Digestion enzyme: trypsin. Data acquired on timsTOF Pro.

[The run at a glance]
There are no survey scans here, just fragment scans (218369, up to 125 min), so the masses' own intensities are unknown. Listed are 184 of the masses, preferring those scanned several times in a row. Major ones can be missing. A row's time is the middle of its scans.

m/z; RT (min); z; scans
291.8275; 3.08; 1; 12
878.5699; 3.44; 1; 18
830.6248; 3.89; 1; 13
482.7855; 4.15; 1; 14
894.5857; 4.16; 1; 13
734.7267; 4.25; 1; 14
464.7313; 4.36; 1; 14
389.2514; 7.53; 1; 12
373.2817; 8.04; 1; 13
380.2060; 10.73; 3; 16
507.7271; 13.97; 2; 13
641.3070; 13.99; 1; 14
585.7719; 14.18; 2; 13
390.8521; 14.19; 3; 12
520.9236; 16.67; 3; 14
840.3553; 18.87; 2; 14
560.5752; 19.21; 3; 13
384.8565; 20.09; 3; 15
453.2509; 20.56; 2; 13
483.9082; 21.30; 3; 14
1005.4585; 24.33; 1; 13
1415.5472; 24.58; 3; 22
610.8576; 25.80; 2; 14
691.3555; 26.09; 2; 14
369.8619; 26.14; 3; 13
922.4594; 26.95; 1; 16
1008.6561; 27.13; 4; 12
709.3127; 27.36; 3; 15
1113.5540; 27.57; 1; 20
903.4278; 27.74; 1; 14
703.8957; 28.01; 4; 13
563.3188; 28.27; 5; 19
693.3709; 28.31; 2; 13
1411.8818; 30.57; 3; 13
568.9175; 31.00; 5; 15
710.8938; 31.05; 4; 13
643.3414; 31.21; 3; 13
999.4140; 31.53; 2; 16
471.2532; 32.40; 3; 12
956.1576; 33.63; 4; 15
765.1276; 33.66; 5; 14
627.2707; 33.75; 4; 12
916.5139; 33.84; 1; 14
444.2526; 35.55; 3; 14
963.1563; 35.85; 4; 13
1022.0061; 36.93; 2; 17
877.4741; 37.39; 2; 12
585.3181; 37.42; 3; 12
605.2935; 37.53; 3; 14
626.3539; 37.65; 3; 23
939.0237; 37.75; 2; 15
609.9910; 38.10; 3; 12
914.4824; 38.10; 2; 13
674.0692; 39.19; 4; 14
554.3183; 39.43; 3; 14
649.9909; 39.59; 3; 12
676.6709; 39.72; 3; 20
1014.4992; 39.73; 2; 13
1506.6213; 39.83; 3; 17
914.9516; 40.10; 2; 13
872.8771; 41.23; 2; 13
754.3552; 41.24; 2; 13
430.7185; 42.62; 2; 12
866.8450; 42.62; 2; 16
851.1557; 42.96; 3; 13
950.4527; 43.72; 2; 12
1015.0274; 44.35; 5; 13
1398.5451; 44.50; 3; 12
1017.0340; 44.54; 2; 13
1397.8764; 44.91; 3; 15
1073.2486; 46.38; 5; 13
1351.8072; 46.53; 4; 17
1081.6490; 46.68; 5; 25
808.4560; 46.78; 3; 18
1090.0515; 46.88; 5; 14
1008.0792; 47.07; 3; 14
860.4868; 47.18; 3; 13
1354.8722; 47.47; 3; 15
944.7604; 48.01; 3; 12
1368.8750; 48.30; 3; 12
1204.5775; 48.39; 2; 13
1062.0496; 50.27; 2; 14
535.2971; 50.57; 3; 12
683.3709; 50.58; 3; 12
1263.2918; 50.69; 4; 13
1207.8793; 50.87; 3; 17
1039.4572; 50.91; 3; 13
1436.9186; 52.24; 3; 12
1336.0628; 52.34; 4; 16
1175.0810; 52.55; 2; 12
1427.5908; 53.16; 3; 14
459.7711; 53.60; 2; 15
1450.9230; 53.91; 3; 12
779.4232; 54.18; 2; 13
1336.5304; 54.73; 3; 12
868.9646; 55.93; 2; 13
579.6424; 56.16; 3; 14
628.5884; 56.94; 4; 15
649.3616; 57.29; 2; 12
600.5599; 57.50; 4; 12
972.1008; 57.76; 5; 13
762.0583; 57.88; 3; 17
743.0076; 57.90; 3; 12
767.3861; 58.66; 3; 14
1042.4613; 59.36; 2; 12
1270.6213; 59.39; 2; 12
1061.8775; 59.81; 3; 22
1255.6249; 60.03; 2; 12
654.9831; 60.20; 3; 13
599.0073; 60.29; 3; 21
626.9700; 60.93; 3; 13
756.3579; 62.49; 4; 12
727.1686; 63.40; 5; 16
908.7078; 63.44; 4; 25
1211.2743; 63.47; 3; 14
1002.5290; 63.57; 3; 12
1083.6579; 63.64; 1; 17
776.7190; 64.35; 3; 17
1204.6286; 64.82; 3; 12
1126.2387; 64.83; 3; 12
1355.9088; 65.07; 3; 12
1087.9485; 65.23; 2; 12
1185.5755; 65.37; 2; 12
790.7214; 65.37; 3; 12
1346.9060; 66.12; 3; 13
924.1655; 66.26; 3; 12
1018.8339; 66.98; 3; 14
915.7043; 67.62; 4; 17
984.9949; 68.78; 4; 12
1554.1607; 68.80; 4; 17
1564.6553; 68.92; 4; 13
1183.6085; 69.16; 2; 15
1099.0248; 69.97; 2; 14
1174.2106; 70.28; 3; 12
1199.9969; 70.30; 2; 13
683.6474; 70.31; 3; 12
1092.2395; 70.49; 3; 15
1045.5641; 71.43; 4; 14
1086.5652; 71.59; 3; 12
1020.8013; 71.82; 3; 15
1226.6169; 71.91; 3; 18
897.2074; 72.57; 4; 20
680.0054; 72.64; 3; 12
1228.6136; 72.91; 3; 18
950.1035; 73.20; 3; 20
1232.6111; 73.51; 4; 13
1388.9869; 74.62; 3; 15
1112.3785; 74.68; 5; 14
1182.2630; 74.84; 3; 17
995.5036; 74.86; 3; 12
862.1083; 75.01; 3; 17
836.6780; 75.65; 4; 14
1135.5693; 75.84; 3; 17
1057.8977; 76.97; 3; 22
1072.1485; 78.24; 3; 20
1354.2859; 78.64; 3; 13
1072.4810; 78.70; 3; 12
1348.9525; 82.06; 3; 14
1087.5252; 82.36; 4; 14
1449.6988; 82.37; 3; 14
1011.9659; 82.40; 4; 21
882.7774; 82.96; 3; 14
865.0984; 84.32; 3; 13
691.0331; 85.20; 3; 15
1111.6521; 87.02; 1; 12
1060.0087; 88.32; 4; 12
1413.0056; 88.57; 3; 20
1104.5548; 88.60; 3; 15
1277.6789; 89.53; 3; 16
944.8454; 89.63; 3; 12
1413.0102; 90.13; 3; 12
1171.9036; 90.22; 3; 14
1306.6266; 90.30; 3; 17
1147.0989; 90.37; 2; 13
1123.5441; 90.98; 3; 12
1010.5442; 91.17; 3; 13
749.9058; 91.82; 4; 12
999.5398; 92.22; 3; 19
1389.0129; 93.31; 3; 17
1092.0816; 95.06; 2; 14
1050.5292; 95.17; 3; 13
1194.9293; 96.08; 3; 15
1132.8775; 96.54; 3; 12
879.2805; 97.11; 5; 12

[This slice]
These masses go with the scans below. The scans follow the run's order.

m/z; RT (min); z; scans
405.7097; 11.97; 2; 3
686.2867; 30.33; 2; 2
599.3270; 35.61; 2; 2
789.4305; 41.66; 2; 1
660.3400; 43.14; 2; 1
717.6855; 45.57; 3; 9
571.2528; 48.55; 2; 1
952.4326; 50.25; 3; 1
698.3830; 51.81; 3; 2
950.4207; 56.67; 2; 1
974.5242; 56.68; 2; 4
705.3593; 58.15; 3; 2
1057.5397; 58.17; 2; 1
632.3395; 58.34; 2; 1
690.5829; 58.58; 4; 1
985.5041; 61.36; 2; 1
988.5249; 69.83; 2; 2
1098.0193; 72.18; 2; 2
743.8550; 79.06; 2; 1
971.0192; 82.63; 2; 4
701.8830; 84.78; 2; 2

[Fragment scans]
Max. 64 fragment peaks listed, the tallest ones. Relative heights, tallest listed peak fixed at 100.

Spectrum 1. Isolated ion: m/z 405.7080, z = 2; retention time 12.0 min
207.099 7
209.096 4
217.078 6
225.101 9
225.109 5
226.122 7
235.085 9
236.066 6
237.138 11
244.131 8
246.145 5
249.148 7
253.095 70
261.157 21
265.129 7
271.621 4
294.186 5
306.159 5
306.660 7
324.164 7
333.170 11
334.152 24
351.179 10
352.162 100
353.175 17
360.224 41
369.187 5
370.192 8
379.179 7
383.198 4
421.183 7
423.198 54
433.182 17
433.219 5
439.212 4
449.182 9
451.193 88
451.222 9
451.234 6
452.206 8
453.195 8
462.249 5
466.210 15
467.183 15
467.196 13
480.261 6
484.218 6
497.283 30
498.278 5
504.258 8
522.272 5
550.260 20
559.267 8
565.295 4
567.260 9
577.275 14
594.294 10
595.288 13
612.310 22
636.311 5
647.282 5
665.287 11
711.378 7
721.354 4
Fragment matches: none
Call: unassigned

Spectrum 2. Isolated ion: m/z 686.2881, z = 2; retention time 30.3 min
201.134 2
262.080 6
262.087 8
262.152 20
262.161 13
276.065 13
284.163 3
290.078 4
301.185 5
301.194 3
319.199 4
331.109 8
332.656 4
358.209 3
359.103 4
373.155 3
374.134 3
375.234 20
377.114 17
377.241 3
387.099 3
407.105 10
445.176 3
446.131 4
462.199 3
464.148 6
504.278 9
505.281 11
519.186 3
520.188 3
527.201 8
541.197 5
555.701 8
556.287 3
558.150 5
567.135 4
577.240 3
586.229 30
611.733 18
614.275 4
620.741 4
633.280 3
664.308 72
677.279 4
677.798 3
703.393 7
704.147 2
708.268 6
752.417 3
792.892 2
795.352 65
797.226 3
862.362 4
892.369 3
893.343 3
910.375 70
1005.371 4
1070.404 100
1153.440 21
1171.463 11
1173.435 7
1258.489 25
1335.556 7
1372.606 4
Fragment matches:
* 262.152 = y2 +SR
* 375.234 = y3 +I
* 504.278 = y4 +E
* 664.308 = y5 +C[+57.0215]
* 332.656 = y5++
* 795.352 = y6 +M
* 910.375 = y7 +D
* 1070.404 = y8 +C[+57.0215]
* 1171.463 = y9 +T
* 586.229 = y9++
* 1258.489 = y10 +S
* 462.199 = b4
* 708.268 = b6 +DM
* 358.209 = y3-NH3
* 892.369 = y7-H2O
* 893.343 = y7-NH3
* 1153.440 = y9-H2O
* 620.741 = y10-H2O++
* 284.163 = b3-H2O
* 677.279 = precursor-H2O++
* 262.087 = internal TC[+57.0215]
* 276.065 = internal C[+57.0215]D
* 290.078 = internal C[+57.0215]E
* 359.103 = internal TC[+57.0215]D-H2O
* 377.114 = internal TC[+57.0215]D
* 407.105 = internal C[+57.0215]DM
* 567.135 = internal C[+57.0215]DMC[+57.0215]
Call: LSTC[+57.0215]DMC[+57.0215]EISR
How sure: 0.99

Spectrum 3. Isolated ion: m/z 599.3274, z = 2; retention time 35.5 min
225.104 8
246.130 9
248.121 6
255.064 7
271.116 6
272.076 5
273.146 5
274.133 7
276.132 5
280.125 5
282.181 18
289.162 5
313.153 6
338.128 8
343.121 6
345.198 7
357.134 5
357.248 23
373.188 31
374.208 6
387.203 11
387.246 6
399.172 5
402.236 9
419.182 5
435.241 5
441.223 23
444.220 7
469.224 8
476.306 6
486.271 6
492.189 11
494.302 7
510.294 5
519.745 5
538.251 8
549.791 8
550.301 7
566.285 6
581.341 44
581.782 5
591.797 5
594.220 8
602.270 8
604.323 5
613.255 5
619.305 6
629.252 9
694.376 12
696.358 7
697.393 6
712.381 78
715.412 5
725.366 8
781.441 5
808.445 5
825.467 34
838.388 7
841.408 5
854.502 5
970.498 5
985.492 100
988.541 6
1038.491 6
Fragment matches:
* 357.248 = y3 +PIK
* 494.302 = y4 +H
* 581.341 = y5 +S
* 712.381 = y6 +M
* 825.467 = y7 +I
* 985.492 = y8 +C[+57.0215]
* 549.791 = y9++ +I
* 373.188 = b3 +VIC[+57.0215]
* 486.271 = b4 +I
* 841.408 = b7 +MSH
* 694.376 = y6-H2O
* 808.445 = y7-NH3
* 345.198 = a3
* 387.203 = internal IC[+57.0215]I
* 469.224 = internal IMSH
* 492.189 = internal C[+57.0215]IMS
Call: VIC[+57.0215]IMSHPIK
How sure: 0.99

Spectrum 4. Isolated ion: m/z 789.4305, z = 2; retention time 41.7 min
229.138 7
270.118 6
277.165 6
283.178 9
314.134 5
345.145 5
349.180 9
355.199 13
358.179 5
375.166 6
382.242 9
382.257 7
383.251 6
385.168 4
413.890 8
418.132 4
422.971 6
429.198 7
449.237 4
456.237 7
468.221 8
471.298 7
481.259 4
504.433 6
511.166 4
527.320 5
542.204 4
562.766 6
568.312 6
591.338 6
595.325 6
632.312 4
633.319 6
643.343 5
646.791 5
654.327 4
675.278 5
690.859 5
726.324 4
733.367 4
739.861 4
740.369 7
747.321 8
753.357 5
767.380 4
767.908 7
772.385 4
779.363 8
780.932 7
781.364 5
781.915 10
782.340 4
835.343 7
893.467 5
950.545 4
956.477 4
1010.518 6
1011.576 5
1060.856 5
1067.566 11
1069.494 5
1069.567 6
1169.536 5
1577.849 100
Fragment matches: none
Call: no confident match

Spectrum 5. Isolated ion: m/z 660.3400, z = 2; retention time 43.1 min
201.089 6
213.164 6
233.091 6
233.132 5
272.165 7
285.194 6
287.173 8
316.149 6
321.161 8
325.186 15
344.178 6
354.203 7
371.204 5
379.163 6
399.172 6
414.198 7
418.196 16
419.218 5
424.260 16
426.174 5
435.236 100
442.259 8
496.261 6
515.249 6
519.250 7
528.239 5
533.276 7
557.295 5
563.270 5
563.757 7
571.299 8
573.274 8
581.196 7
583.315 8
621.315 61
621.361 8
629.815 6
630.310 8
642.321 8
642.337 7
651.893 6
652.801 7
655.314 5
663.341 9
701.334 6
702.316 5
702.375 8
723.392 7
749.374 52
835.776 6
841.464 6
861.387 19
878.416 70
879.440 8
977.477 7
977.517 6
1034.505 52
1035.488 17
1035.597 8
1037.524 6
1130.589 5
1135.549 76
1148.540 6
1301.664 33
Fragment matches:
* 435.236 = y3 +PYR
* 621.315 = y4 +W
* 749.374 = y5 +Q
* 878.416 = y6 +E
* 977.477 = y7 +V
* 1034.505 = y8 +G
* 1135.549 = y9 +T
* 321.161 = y2-NH3
* 861.387 = y6-NH3
* 325.186 = b4-H2O
* 424.260 = b5-H2O
* 414.198 = internal GVEQ
Call: AITGVEQWPYR
How sure: 0.50
Other candidates: ALTGVEQWPYR [0.50]
Leucine and isoleucine cannot be told apart here.

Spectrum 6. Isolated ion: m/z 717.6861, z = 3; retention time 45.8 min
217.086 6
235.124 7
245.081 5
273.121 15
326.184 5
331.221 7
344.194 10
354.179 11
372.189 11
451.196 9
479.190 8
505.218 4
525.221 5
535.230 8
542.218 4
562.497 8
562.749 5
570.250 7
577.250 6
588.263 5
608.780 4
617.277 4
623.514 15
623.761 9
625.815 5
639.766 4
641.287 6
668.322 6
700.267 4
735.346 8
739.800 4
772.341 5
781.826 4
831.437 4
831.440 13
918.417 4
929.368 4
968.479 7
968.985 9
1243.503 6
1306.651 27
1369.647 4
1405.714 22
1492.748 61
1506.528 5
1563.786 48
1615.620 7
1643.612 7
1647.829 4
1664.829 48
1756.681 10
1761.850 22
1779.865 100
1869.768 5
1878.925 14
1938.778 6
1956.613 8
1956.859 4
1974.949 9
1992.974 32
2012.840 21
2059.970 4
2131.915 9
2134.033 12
Fragment matches:
* 1492.748 = y15
* 1563.786 = y16 +A
* 1664.829 = y17 +T
* 1779.865 = y18 +D
* 1878.925 = y19 +V
* 968.479 = y20++ +G
* 1992.974 = y21 +G
* 273.121 = b4
* 372.189 = b5 +V
* 588.263 = b7 +DT
* 1761.850 = y18-H2O
* 1974.949 = y21-H2O
* 354.179 = b5-H2O
* 570.250 = b7-H2O
* 641.287 = b8-H2O
* 344.194 = a5
* 968.985 = y20++ M+1
Call: GTGGVDTAAVGGTFDISNADRLG
How sure: 0.70

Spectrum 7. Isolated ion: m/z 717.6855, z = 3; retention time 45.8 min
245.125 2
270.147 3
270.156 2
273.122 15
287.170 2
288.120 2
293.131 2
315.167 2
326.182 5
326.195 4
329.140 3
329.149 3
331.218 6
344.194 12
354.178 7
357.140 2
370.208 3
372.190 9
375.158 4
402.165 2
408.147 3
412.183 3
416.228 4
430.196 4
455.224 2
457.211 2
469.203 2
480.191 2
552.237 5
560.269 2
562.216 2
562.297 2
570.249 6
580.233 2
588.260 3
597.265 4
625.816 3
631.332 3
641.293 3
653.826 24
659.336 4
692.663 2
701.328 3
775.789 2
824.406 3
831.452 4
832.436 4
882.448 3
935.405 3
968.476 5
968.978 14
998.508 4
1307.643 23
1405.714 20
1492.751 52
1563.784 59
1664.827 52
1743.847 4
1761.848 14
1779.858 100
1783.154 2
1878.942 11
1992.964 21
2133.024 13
Fragment matches:
* 1492.751 = y15
* 1563.784 = y16 +A
* 1664.827 = y17 +T
* 1779.858 = y18 +D
* 1878.942 = y19 +V
* 968.476 = y20++ +G
* 1992.964 = y21 +G
* 273.122 = b4
* 372.190 = b5 +V
* 588.260 = b7 +DT
* 824.406 = y17-NH3++
* 1761.848 = y18-H2O
* 354.178 = b5-H2O
* 469.203 = b6-H2O
* 570.249 = b7-H2O
* 641.293 = b8-H2O
* 245.125 = a4
* 344.194 = a5
* 560.269 = a7
* 288.120 = internal DTA
* 315.167 = internal ISN
* 329.149 = internal GGVD
* 430.196 = internal DISN
Call: GTGGVDTAAVGGTFDISNADRLG
How sure: 0.85

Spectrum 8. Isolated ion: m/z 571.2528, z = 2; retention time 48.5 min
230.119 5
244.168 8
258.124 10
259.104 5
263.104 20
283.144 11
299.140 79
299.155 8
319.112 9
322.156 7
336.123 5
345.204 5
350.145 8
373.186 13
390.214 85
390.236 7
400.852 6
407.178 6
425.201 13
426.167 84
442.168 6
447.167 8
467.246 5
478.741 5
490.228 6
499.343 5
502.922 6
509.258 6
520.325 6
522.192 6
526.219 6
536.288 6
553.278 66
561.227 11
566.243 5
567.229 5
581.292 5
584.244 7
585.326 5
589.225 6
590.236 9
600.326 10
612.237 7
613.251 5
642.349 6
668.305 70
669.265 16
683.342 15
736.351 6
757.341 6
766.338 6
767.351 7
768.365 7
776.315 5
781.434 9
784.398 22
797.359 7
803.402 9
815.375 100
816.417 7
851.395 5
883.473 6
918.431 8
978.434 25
Fragment matches:
* 390.214 = y3 +WGK
* 553.278 = y4 +Y
* 668.305 = y5 +D
* 815.375 = y6 +F
* 978.434 = y7 +Y
* 589.225 = b4
* 373.186 = y3-NH3
* 797.359 = y6-H2O
* 299.140 = a2
* 263.104 = internal FD
* 426.167 = internal YFD
Call: YYFDYWGK
How sure: 0.98

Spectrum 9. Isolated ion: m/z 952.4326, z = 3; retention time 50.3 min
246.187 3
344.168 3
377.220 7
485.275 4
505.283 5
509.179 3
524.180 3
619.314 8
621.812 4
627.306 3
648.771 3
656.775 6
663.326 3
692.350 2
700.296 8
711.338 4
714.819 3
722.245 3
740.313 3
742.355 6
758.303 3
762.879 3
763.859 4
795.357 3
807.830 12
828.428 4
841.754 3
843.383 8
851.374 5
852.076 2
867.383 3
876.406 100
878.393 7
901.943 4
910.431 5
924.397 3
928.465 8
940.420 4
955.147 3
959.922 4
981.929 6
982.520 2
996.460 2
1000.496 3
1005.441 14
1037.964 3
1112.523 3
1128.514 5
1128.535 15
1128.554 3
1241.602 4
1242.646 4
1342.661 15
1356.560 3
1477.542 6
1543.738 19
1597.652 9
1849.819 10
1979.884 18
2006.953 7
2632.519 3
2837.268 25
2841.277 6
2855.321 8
Fragment matches:
* 377.220 = y3 +MVK
* 505.283 = y4 +Q
* 619.314 = y5 +N
* 876.406 = y7 +PC[+57.0215]
* 1005.441 = y8 +E
* 656.775 = y10++ +C[+57.0215]F
* 742.355 = b6
* 928.465 = b8 +SV
* 1543.738 = b14
* 1979.884 = b17 +C[+57.0215]FE
* 740.313 = y12-H2O++
* 910.431 = b8-H2O
* 763.859 = b14-NH3++
* 843.383 = b15-H2O++
* 981.929 = b17-NH3++
* 344.168 = a3
Call: AYHEQLSVSEITNAC[+57.0215]FEPC[+57.0215]NQMVK
How sure: 0.90

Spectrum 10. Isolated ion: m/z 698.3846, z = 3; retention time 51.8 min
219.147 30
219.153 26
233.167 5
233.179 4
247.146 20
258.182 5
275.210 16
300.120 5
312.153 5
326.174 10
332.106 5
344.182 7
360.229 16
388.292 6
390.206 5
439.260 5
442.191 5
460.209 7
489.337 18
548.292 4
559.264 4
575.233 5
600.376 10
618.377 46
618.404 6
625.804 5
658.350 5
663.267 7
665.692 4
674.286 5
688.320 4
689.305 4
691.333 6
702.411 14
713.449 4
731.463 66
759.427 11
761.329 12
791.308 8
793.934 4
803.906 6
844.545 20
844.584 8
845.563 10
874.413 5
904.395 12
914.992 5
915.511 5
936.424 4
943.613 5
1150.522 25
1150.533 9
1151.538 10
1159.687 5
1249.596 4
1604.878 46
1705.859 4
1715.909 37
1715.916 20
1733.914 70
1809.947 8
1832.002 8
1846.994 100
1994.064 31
Fragment matches:
* 275.210 = y2 +KK
* 388.292 = y3 +L
* 489.337 = y4 +T
* 618.377 = y5 +E
* 731.463 = y6 +L
* 844.545 = y7 +L
* 943.613 = y8 +V
* 1159.687 = y10 +TD
* 759.427 = y13++ +DKD
* 1604.878 = y14 +S
* 1733.914 = y15 +E
* 1846.994 = y16 +I
* 1994.064 = y17 +F
* 247.146 = b2 +VF
* 360.229 = b3 +I
* 691.333 = b6 +ESD
* 1150.522 = b10
* 1249.596 = b11 +V
* 1705.859 = b15
* 258.182 = y2-NH3
* 600.376 = y5-H2O
* 713.449 = y6-H2O
* 793.934 = y14-H2O++
* 1715.909 = y15-H2O
* 914.992 = y16-H2O++
* 219.147 = a2
* 332.106 = internal ESD
* 344.182 = internal LET
Call: VFIESDKDTDVLLETLKK
How sure: 0.99

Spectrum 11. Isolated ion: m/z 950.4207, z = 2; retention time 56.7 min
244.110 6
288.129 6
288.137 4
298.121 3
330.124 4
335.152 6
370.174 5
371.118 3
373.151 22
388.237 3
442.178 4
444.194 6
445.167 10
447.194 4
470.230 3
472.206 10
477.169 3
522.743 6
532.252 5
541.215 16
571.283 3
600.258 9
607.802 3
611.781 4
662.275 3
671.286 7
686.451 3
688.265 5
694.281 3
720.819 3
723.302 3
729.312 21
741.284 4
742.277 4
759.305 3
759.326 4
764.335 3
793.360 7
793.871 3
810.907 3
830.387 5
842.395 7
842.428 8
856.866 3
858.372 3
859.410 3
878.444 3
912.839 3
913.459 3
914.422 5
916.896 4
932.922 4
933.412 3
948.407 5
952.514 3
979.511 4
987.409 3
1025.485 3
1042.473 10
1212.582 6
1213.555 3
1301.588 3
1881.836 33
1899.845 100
Fragment matches:
* 335.152 = y2 +C[+57.0215]R
* 472.206 = y3 +H
* 600.258 = y4 +Q
* 729.312 = y5 +E
* 842.395 = y6 +L
* 1042.473 = y8 +EA
* 571.283 = y9++ +V
* 1212.582 = y10 +A
* 373.151 = b3 +EWG
* 688.265 = b5 +WE
* 759.305 = b6 +A
* 858.372 = b7 +V
* 987.409 = b8 +E
* 298.121 = b2-H2O
* 541.215 = b4-H2O
* 288.137 = a2
* 830.387 = a7
* 1899.845 = precursor
Call: EWGWEAVEALEQHC[+57.0215]R
How sure: 0.99

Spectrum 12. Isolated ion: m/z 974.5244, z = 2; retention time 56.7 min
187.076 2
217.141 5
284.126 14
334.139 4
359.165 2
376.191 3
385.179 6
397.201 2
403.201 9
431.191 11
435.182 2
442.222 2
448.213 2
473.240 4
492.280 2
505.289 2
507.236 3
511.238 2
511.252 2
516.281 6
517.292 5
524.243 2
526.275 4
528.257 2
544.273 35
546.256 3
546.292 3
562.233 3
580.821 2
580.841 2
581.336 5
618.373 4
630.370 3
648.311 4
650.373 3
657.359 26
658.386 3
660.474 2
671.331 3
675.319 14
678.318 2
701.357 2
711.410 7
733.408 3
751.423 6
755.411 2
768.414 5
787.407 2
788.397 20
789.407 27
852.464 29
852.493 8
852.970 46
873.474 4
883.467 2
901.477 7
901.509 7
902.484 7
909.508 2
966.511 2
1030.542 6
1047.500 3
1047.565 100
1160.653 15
Fragment matches:
* 650.373 = y5
* 751.423 = y6 +T
* 1047.565 = y9 +PAQ
* 1160.653 = y10 +I
* 580.821 = y10++
* 768.414 = y13++ +DFL
* 852.464 = y15++ +PA
* 528.257 = b5
* 675.319 = b6 +F
* 788.397 = b7 +L
* 901.477 = b8 +I
* 505.289 = y4-NH3
* 733.408 = y6-H2O
* 1030.542 = y9-NH3
* 883.467 = b8-H2O
* 217.141 = a2
* 284.126 = internal PAD
* 334.139 = internal ADF
* 431.191 = internal PADF
* 544.273 = internal PADFL
* 657.359 = internal PADFLI
* 852.970 = y15++ M+1
* 902.484 = b8 M+1
Call: MIPADFLIPAQTQHPIR
How sure: 0.99

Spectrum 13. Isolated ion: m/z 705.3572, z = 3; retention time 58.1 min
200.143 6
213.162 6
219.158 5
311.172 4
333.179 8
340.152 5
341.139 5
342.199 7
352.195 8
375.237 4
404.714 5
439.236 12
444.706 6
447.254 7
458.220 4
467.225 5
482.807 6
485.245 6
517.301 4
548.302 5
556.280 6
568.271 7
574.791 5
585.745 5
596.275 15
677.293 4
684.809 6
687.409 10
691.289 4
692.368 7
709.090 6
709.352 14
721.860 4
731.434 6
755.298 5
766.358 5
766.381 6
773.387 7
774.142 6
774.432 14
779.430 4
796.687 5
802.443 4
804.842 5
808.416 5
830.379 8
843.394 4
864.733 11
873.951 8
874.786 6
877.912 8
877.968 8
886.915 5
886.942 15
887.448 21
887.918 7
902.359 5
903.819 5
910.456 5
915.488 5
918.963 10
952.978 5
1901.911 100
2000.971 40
Fragment matches:
* 333.179 = y3 +DAK
* 517.301 = y5 +IA
* 687.409 = y7 +GL
* 774.432 = y8 +S
* 830.379 = y16++
* 886.942 = y17++ +I
* 1901.911 = y18 +E
* 2000.971 = y19 +V
* 213.162 = b2 +IV
* 342.199 = b3 +E
* 808.416 = b7
* 404.714 = b7++
* 467.225 = internal IDTH
* 887.448 = y17++ M+1
Call: IVEIDTHIGC[+57.0215]AMSGLIADAK
How sure: 0.90

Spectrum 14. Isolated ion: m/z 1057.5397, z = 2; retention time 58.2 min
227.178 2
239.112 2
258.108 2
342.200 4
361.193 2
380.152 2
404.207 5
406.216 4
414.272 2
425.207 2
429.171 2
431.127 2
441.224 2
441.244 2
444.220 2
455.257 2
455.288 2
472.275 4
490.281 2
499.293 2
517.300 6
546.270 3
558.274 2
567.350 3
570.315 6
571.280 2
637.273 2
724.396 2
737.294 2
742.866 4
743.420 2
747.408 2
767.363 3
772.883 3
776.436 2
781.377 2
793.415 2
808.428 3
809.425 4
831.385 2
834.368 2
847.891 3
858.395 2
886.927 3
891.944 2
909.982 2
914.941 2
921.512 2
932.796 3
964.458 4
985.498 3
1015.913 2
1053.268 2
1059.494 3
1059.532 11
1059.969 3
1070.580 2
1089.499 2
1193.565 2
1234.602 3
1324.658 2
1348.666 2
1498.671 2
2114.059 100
The same neutral mass as scan 13, at another charge and at about the same time. Recurring here: scan 13's b3, b7, y5 and y17++.
Fragment matches:
* 404.207 = y4
* 517.300 = y5 +I
* 1193.565 = y12
* 772.883 = y15++ +THI
* 886.927 = y17++ +ID
* 342.200 = b3 +IVE
* 455.288 = b4 +I
* 570.315 = b5 +D
* 808.428 = b7 +TH
* 921.512 = b8 +I
* 499.293 = y5-H2O
* 2114.059 = precursor
Call: IVEIDTHIGC[+57.0215]AMSGLIADAK
How sure: 0.90

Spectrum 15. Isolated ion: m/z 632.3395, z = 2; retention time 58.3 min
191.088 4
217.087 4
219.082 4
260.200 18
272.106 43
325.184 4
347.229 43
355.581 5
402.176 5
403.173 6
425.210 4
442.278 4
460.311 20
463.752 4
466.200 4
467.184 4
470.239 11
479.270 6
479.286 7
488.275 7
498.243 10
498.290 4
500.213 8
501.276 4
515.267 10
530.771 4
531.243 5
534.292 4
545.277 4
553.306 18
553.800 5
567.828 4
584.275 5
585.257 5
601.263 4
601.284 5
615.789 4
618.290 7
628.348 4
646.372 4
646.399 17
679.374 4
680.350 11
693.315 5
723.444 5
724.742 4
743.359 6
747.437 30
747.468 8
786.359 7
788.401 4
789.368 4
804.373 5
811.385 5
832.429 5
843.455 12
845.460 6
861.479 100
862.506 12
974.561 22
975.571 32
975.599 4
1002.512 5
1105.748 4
Fragment matches:
* 260.200 = y2 +LK
* 347.229 = y3 +S
* 460.311 = y4 +L
* 646.399 = y5 +W
* 747.437 = y6 +T
* 861.479 = y7 +N
* 974.561 = y8 +L
* 553.306 = y9++ +M
* 618.290 = b6
* 804.373 = b7 +W
* 479.270 = y8-NH3++
* 272.106 = b3-H2O
* 500.213 = b5-NH3
* 601.263 = b6-NH3
* 786.359 = b7-H2O
* 402.176 = internal NTW
Call: ASMLNTWLSLK
How sure: 0.99

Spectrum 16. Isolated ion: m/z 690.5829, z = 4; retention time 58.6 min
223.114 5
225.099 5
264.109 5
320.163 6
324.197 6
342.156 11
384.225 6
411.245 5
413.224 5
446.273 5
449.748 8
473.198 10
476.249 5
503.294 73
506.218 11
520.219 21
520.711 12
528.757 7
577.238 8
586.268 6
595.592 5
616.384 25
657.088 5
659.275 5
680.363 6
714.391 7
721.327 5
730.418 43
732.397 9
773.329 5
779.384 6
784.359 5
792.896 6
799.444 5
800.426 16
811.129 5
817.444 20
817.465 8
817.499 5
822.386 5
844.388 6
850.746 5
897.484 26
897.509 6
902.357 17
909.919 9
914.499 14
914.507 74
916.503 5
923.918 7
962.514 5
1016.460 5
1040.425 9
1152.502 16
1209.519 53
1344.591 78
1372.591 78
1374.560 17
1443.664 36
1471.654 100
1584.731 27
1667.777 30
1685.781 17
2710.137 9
Fragment matches:
* 446.273 = y4
* 503.294 = y5 +G
* 616.384 = y6 +L
* 730.418 = y7 +N
* 817.444 = y8 +S
* 914.507 = y9 +P
* 342.156 = b3 +HGF
* 473.198 = b4 +M
* 659.275 = b5 +W
* 773.329 = b6 +N
* 902.357 = b7 +E
* 520.219 = b8++ +H
* 1152.502 = b9 +L
* 1209.519 = b10 +G
* 1372.591 = b11 +Y
* 1471.654 = b12 +V
* 1584.731 = b13 +L
* 1685.781 = b14 +T
* 799.444 = y8-H2O
* 800.426 = y8-NH3
* 897.484 = y9-NH3
* 528.757 = y10-H2O++
* 784.359 = b13-NH3++
* 1667.777 = b14-H2O
* 1344.591 = a11
* 1443.664 = a12
* 320.163 = internal GYV
Call: HGFMWNEHLGYVLTC[+57.0215]PSNLGTGLR
How sure: 0.99

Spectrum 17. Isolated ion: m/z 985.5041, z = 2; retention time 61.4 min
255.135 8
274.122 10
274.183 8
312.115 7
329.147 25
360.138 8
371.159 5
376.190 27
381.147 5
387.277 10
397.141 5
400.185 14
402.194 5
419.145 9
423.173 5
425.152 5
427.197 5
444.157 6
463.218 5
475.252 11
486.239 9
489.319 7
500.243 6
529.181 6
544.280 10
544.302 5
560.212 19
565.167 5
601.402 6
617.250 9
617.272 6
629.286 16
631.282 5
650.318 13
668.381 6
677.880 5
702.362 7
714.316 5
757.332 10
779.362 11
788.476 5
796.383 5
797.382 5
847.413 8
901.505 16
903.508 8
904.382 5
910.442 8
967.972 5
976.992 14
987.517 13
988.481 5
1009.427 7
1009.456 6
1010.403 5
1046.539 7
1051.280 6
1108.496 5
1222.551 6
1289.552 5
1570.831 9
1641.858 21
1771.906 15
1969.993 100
Fragment matches:
* 387.277 = y3 +VVR[+14.0157]
* 601.402 = y5 +LT
* 901.505 = y8 +DNA
* 1570.831 = y14
* 1641.858 = y15 +A
* 329.147 = b3 +AQE
* 400.185 = b4 +A
* 560.212 = b5 +C[+57.0215]
* 668.381 = y12-H2O++
* 312.115 = b3-NH3
* 976.992 = precursor-NH3++
* 1969.993 = precursor
Call: AQEAC[+57.0215]GPLEIDNALTVVR[+14.0157]
How sure: 0.20
Other candidates: AQEAC[+57.0215]GPLEID[+14.0157]NALTVVR [0.15]
Localization is not certain.

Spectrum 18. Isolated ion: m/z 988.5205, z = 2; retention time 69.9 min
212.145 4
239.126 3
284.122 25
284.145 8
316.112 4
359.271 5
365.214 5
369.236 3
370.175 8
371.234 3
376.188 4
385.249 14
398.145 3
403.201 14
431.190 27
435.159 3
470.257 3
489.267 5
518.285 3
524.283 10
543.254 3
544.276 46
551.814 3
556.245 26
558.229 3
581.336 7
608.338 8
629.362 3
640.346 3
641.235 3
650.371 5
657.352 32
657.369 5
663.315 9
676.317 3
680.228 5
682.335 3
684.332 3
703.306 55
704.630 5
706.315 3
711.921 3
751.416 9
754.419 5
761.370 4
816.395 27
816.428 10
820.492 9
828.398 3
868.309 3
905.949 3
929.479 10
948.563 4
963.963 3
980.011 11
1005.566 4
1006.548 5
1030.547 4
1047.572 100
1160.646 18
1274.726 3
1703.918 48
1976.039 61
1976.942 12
Relative to scan 12, this peptide measures about 27.99 Da heavier. Recurring here: scan 12's y5, y6, y9 and y10. Moved by the same mass: that scan's b5 to 556.245, b6 to 703.306, b7 to 816.395, b8 to 929.479.
Fragment matches:
* 385.249 = y3 +PIR
* 650.371 = y5 +QH
* 751.416 = y6 +T
* 1047.572 = y9 +PAQ
* 524.283 = y9++
* 1160.646 = y10 +I
* 1703.918 = y15
* 370.175 = b3 +[+27.9949]-MIP
* 556.245 = b5 +AD
* 703.306 = b6 +F
* 816.395 = b7 +L
* 929.479 = b8 +I
* 1030.547 = y9-NH3
* 980.011 = precursor-NH3++
* 1976.039 = precursor
* 284.122 = internal PAD
* 431.190 = internal PADF
* 489.267 = internal DFLI
* 544.276 = internal PADFL
* 657.352 = internal PADFLI
* 663.315 = internal PAQTQH
Call: [+27.9949]-MIPADFLIPAQTQHPIR
How sure: 0.90

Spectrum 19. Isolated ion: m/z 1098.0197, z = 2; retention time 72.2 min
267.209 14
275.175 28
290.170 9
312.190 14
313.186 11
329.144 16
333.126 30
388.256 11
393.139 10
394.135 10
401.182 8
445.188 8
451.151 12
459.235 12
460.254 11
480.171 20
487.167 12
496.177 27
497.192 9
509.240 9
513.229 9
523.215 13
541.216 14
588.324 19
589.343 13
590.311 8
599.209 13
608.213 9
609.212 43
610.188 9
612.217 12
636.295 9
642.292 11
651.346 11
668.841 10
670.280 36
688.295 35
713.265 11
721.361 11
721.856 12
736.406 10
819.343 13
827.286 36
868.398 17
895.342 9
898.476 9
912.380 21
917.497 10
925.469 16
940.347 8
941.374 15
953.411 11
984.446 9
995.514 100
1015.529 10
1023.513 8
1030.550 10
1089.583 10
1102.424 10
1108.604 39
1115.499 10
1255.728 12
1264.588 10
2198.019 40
Fragment matches:
* 275.175 = y2 +QK
* 388.256 = y3 +I
* 588.324 = y5 +Q[+0.9840]A
* 898.476 = y7 +YF
* 995.514 = y8 +P
* 1108.604 = y9 +I
* 333.126 = b3 +MSN
* 496.177 = b4 +Y
* 827.286 = b7 +DTD
* 1023.513 = y17-H2O++
* 313.186 = internal AIQ
* 393.139 = internal NYD
* 480.171 = internal SNYD
* 721.361 = internal PYFQ[+0.9840]AI
Call: MSNYDTDLFIPYFQ[+0.9840]AIQK
How sure: 0.95

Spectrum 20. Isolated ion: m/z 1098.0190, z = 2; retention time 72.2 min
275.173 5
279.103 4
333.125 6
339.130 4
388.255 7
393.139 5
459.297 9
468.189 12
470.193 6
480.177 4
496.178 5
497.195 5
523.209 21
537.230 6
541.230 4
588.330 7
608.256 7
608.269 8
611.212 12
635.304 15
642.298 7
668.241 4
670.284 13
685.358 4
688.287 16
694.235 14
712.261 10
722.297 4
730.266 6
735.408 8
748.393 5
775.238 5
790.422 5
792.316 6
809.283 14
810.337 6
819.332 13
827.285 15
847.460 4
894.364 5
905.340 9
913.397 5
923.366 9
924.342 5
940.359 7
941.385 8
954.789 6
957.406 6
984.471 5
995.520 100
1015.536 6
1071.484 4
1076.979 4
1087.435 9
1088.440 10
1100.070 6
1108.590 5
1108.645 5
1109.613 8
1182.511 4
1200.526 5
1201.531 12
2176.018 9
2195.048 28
The same precursor as scan 19 and at about the same time. The peaks in common include that scan's b3, b4, b7, y2, y3, y5, y8 and y9.
Fragment matches:
* 275.173 = y2 +QK
* 388.255 = y3 +I
* 459.297 = y4 +A
* 588.330 = y5 +Q[+0.9840]
* 735.408 = y6 +F
* 995.520 = y8 +PY
* 1108.590 = y9 +I
* 333.125 = b3 +MSN
* 496.178 = b4 +Y
* 611.212 = b5 +D
* 712.261 = b6 +T
* 827.285 = b7 +D
* 940.359 = b8 +L
* 1087.435 = b9 +F
* 1200.526 = b10 +I
* 809.283 = b7-H2O
* 1182.511 = b10-H2O
* 468.189 = a4
* 393.139 = internal NYD
* 537.230 = internal PYFQ[+0.9840]
* 608.269 = internal PYFQ[+0.9840]A
* 1088.440 = b9 M+1
Call: MSNYDTDLFIPYFQ[+0.9840]AIQK
How sure: 0.99

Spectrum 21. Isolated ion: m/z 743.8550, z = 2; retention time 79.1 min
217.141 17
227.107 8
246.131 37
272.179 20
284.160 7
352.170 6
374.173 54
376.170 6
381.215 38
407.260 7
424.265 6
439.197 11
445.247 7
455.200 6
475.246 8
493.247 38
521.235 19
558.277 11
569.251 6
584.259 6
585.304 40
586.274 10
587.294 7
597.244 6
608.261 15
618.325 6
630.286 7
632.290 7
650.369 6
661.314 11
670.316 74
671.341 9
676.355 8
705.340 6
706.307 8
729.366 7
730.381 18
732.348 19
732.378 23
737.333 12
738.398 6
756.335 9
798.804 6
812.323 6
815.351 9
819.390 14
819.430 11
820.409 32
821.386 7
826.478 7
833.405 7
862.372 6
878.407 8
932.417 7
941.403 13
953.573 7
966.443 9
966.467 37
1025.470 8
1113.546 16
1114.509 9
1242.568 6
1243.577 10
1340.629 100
Fragment matches:
* 381.215 = y3 +FSK
* 585.304 = y5 +GF
* 732.378 = y6 +F
* 819.390 = y7 +S
* 966.467 = y8 +F
* 1113.546 = y9 +F
* 1242.568 = y10 +E
* 670.316 = y11++ +P
* 374.173 = b3 +FPE
* 521.235 = b4 +F
* 661.314 = y11-H2O++
* 737.333 = b6-H2O
* 941.403 = b8-H2O
* 439.197 = internal FSFG
Call: FPEFFSFGFFSK
How sure: 0.99

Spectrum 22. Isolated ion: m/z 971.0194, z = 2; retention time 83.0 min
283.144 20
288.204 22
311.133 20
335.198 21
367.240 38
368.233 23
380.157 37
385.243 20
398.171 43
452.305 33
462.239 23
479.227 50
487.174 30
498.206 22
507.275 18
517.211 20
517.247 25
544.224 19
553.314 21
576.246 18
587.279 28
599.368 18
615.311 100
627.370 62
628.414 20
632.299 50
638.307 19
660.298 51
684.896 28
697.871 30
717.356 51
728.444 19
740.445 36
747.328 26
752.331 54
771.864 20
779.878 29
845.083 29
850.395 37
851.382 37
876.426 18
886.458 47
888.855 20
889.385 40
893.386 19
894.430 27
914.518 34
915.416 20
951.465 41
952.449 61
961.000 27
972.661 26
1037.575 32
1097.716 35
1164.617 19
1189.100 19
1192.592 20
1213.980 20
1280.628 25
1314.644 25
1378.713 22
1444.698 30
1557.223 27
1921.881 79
Fragment matches:
* 288.204 = y2 +IR
* 615.311 = y5 +PDD
* 886.458 = y8 +GLT
* 1314.644 = y11 +IWE
* 385.243 = b4
* 627.370 = b6 +IE
* 740.445 = b7 +I
* 367.240 = b4-H2O
* 1037.575 = b9-H2O
Call: GLTLIEIWEGLTPDDIR
How sure: 0.90

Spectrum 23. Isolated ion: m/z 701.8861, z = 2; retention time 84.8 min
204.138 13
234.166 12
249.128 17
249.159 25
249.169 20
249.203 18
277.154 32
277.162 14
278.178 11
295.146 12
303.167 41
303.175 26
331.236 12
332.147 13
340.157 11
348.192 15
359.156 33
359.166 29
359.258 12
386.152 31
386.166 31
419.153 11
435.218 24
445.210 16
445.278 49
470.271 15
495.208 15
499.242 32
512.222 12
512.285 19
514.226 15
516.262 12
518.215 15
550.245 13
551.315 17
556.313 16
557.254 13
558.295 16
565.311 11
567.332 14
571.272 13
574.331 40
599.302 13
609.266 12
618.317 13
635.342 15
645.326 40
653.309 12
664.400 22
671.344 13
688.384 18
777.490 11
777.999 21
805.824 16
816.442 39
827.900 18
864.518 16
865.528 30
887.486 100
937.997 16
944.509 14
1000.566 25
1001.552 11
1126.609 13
Fragment matches:
* 204.138 = y2 +GK
* 551.315 = y5 +SIF
* 664.400 = y6 +L
* 777.490 = y7 +I
* 864.518 = y8 +S
* 1126.609 = y10 +FD
* 277.154 = b2 +YI
* 249.159 = a2
Call: YIFDSILSIFGK
How sure: 0.90

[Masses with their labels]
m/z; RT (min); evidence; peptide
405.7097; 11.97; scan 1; unknown
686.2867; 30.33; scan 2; LSTC[+57.0215]DMC[+57.0215]EISR
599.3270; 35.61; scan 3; VIC[+57.0215]IMSHPIK
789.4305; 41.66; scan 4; unknown
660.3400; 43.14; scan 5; AITGVEQWPYR (I or L uncertain)
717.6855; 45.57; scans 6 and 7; GTGGVDTAAVGGTFDISNADRLG
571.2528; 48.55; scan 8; YYFDYWGK
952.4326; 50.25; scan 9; AYHEQLSVSEITNAC[+57.0215]FEPC[+57.0215]NQMVK
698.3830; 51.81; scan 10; VFIESDKDTDVLLETLKK
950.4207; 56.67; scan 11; EWGWEAVEALEQHC[+57.0215]R
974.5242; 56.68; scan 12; MIPADFLIPAQTQHPIR
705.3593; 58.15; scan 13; IVEIDTHIGC[+57.0215]AMSGLIADAK
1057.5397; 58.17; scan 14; IVEIDTHIGC[+57.0215]AMSGLIADAK
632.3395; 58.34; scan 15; ASMLNTWLSLK
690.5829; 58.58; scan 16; HGFMWNEHLGYVLTC[+57.0215]PSNLGTGLR
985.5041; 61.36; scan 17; AQEAC[+57.0215]GPLEIDNALTVVR[+14.0157] (only a guess)
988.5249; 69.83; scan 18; [+27.9949]-MIPADFLIPAQTQHPIR
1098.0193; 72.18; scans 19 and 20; MSNYDTDLFIPYFQ[+0.9840]AIQK
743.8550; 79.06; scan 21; FPEFFSFGFFSK
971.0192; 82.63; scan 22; GLTLIEIWEGLTPDDIR
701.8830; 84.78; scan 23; YIFDSILSIFGK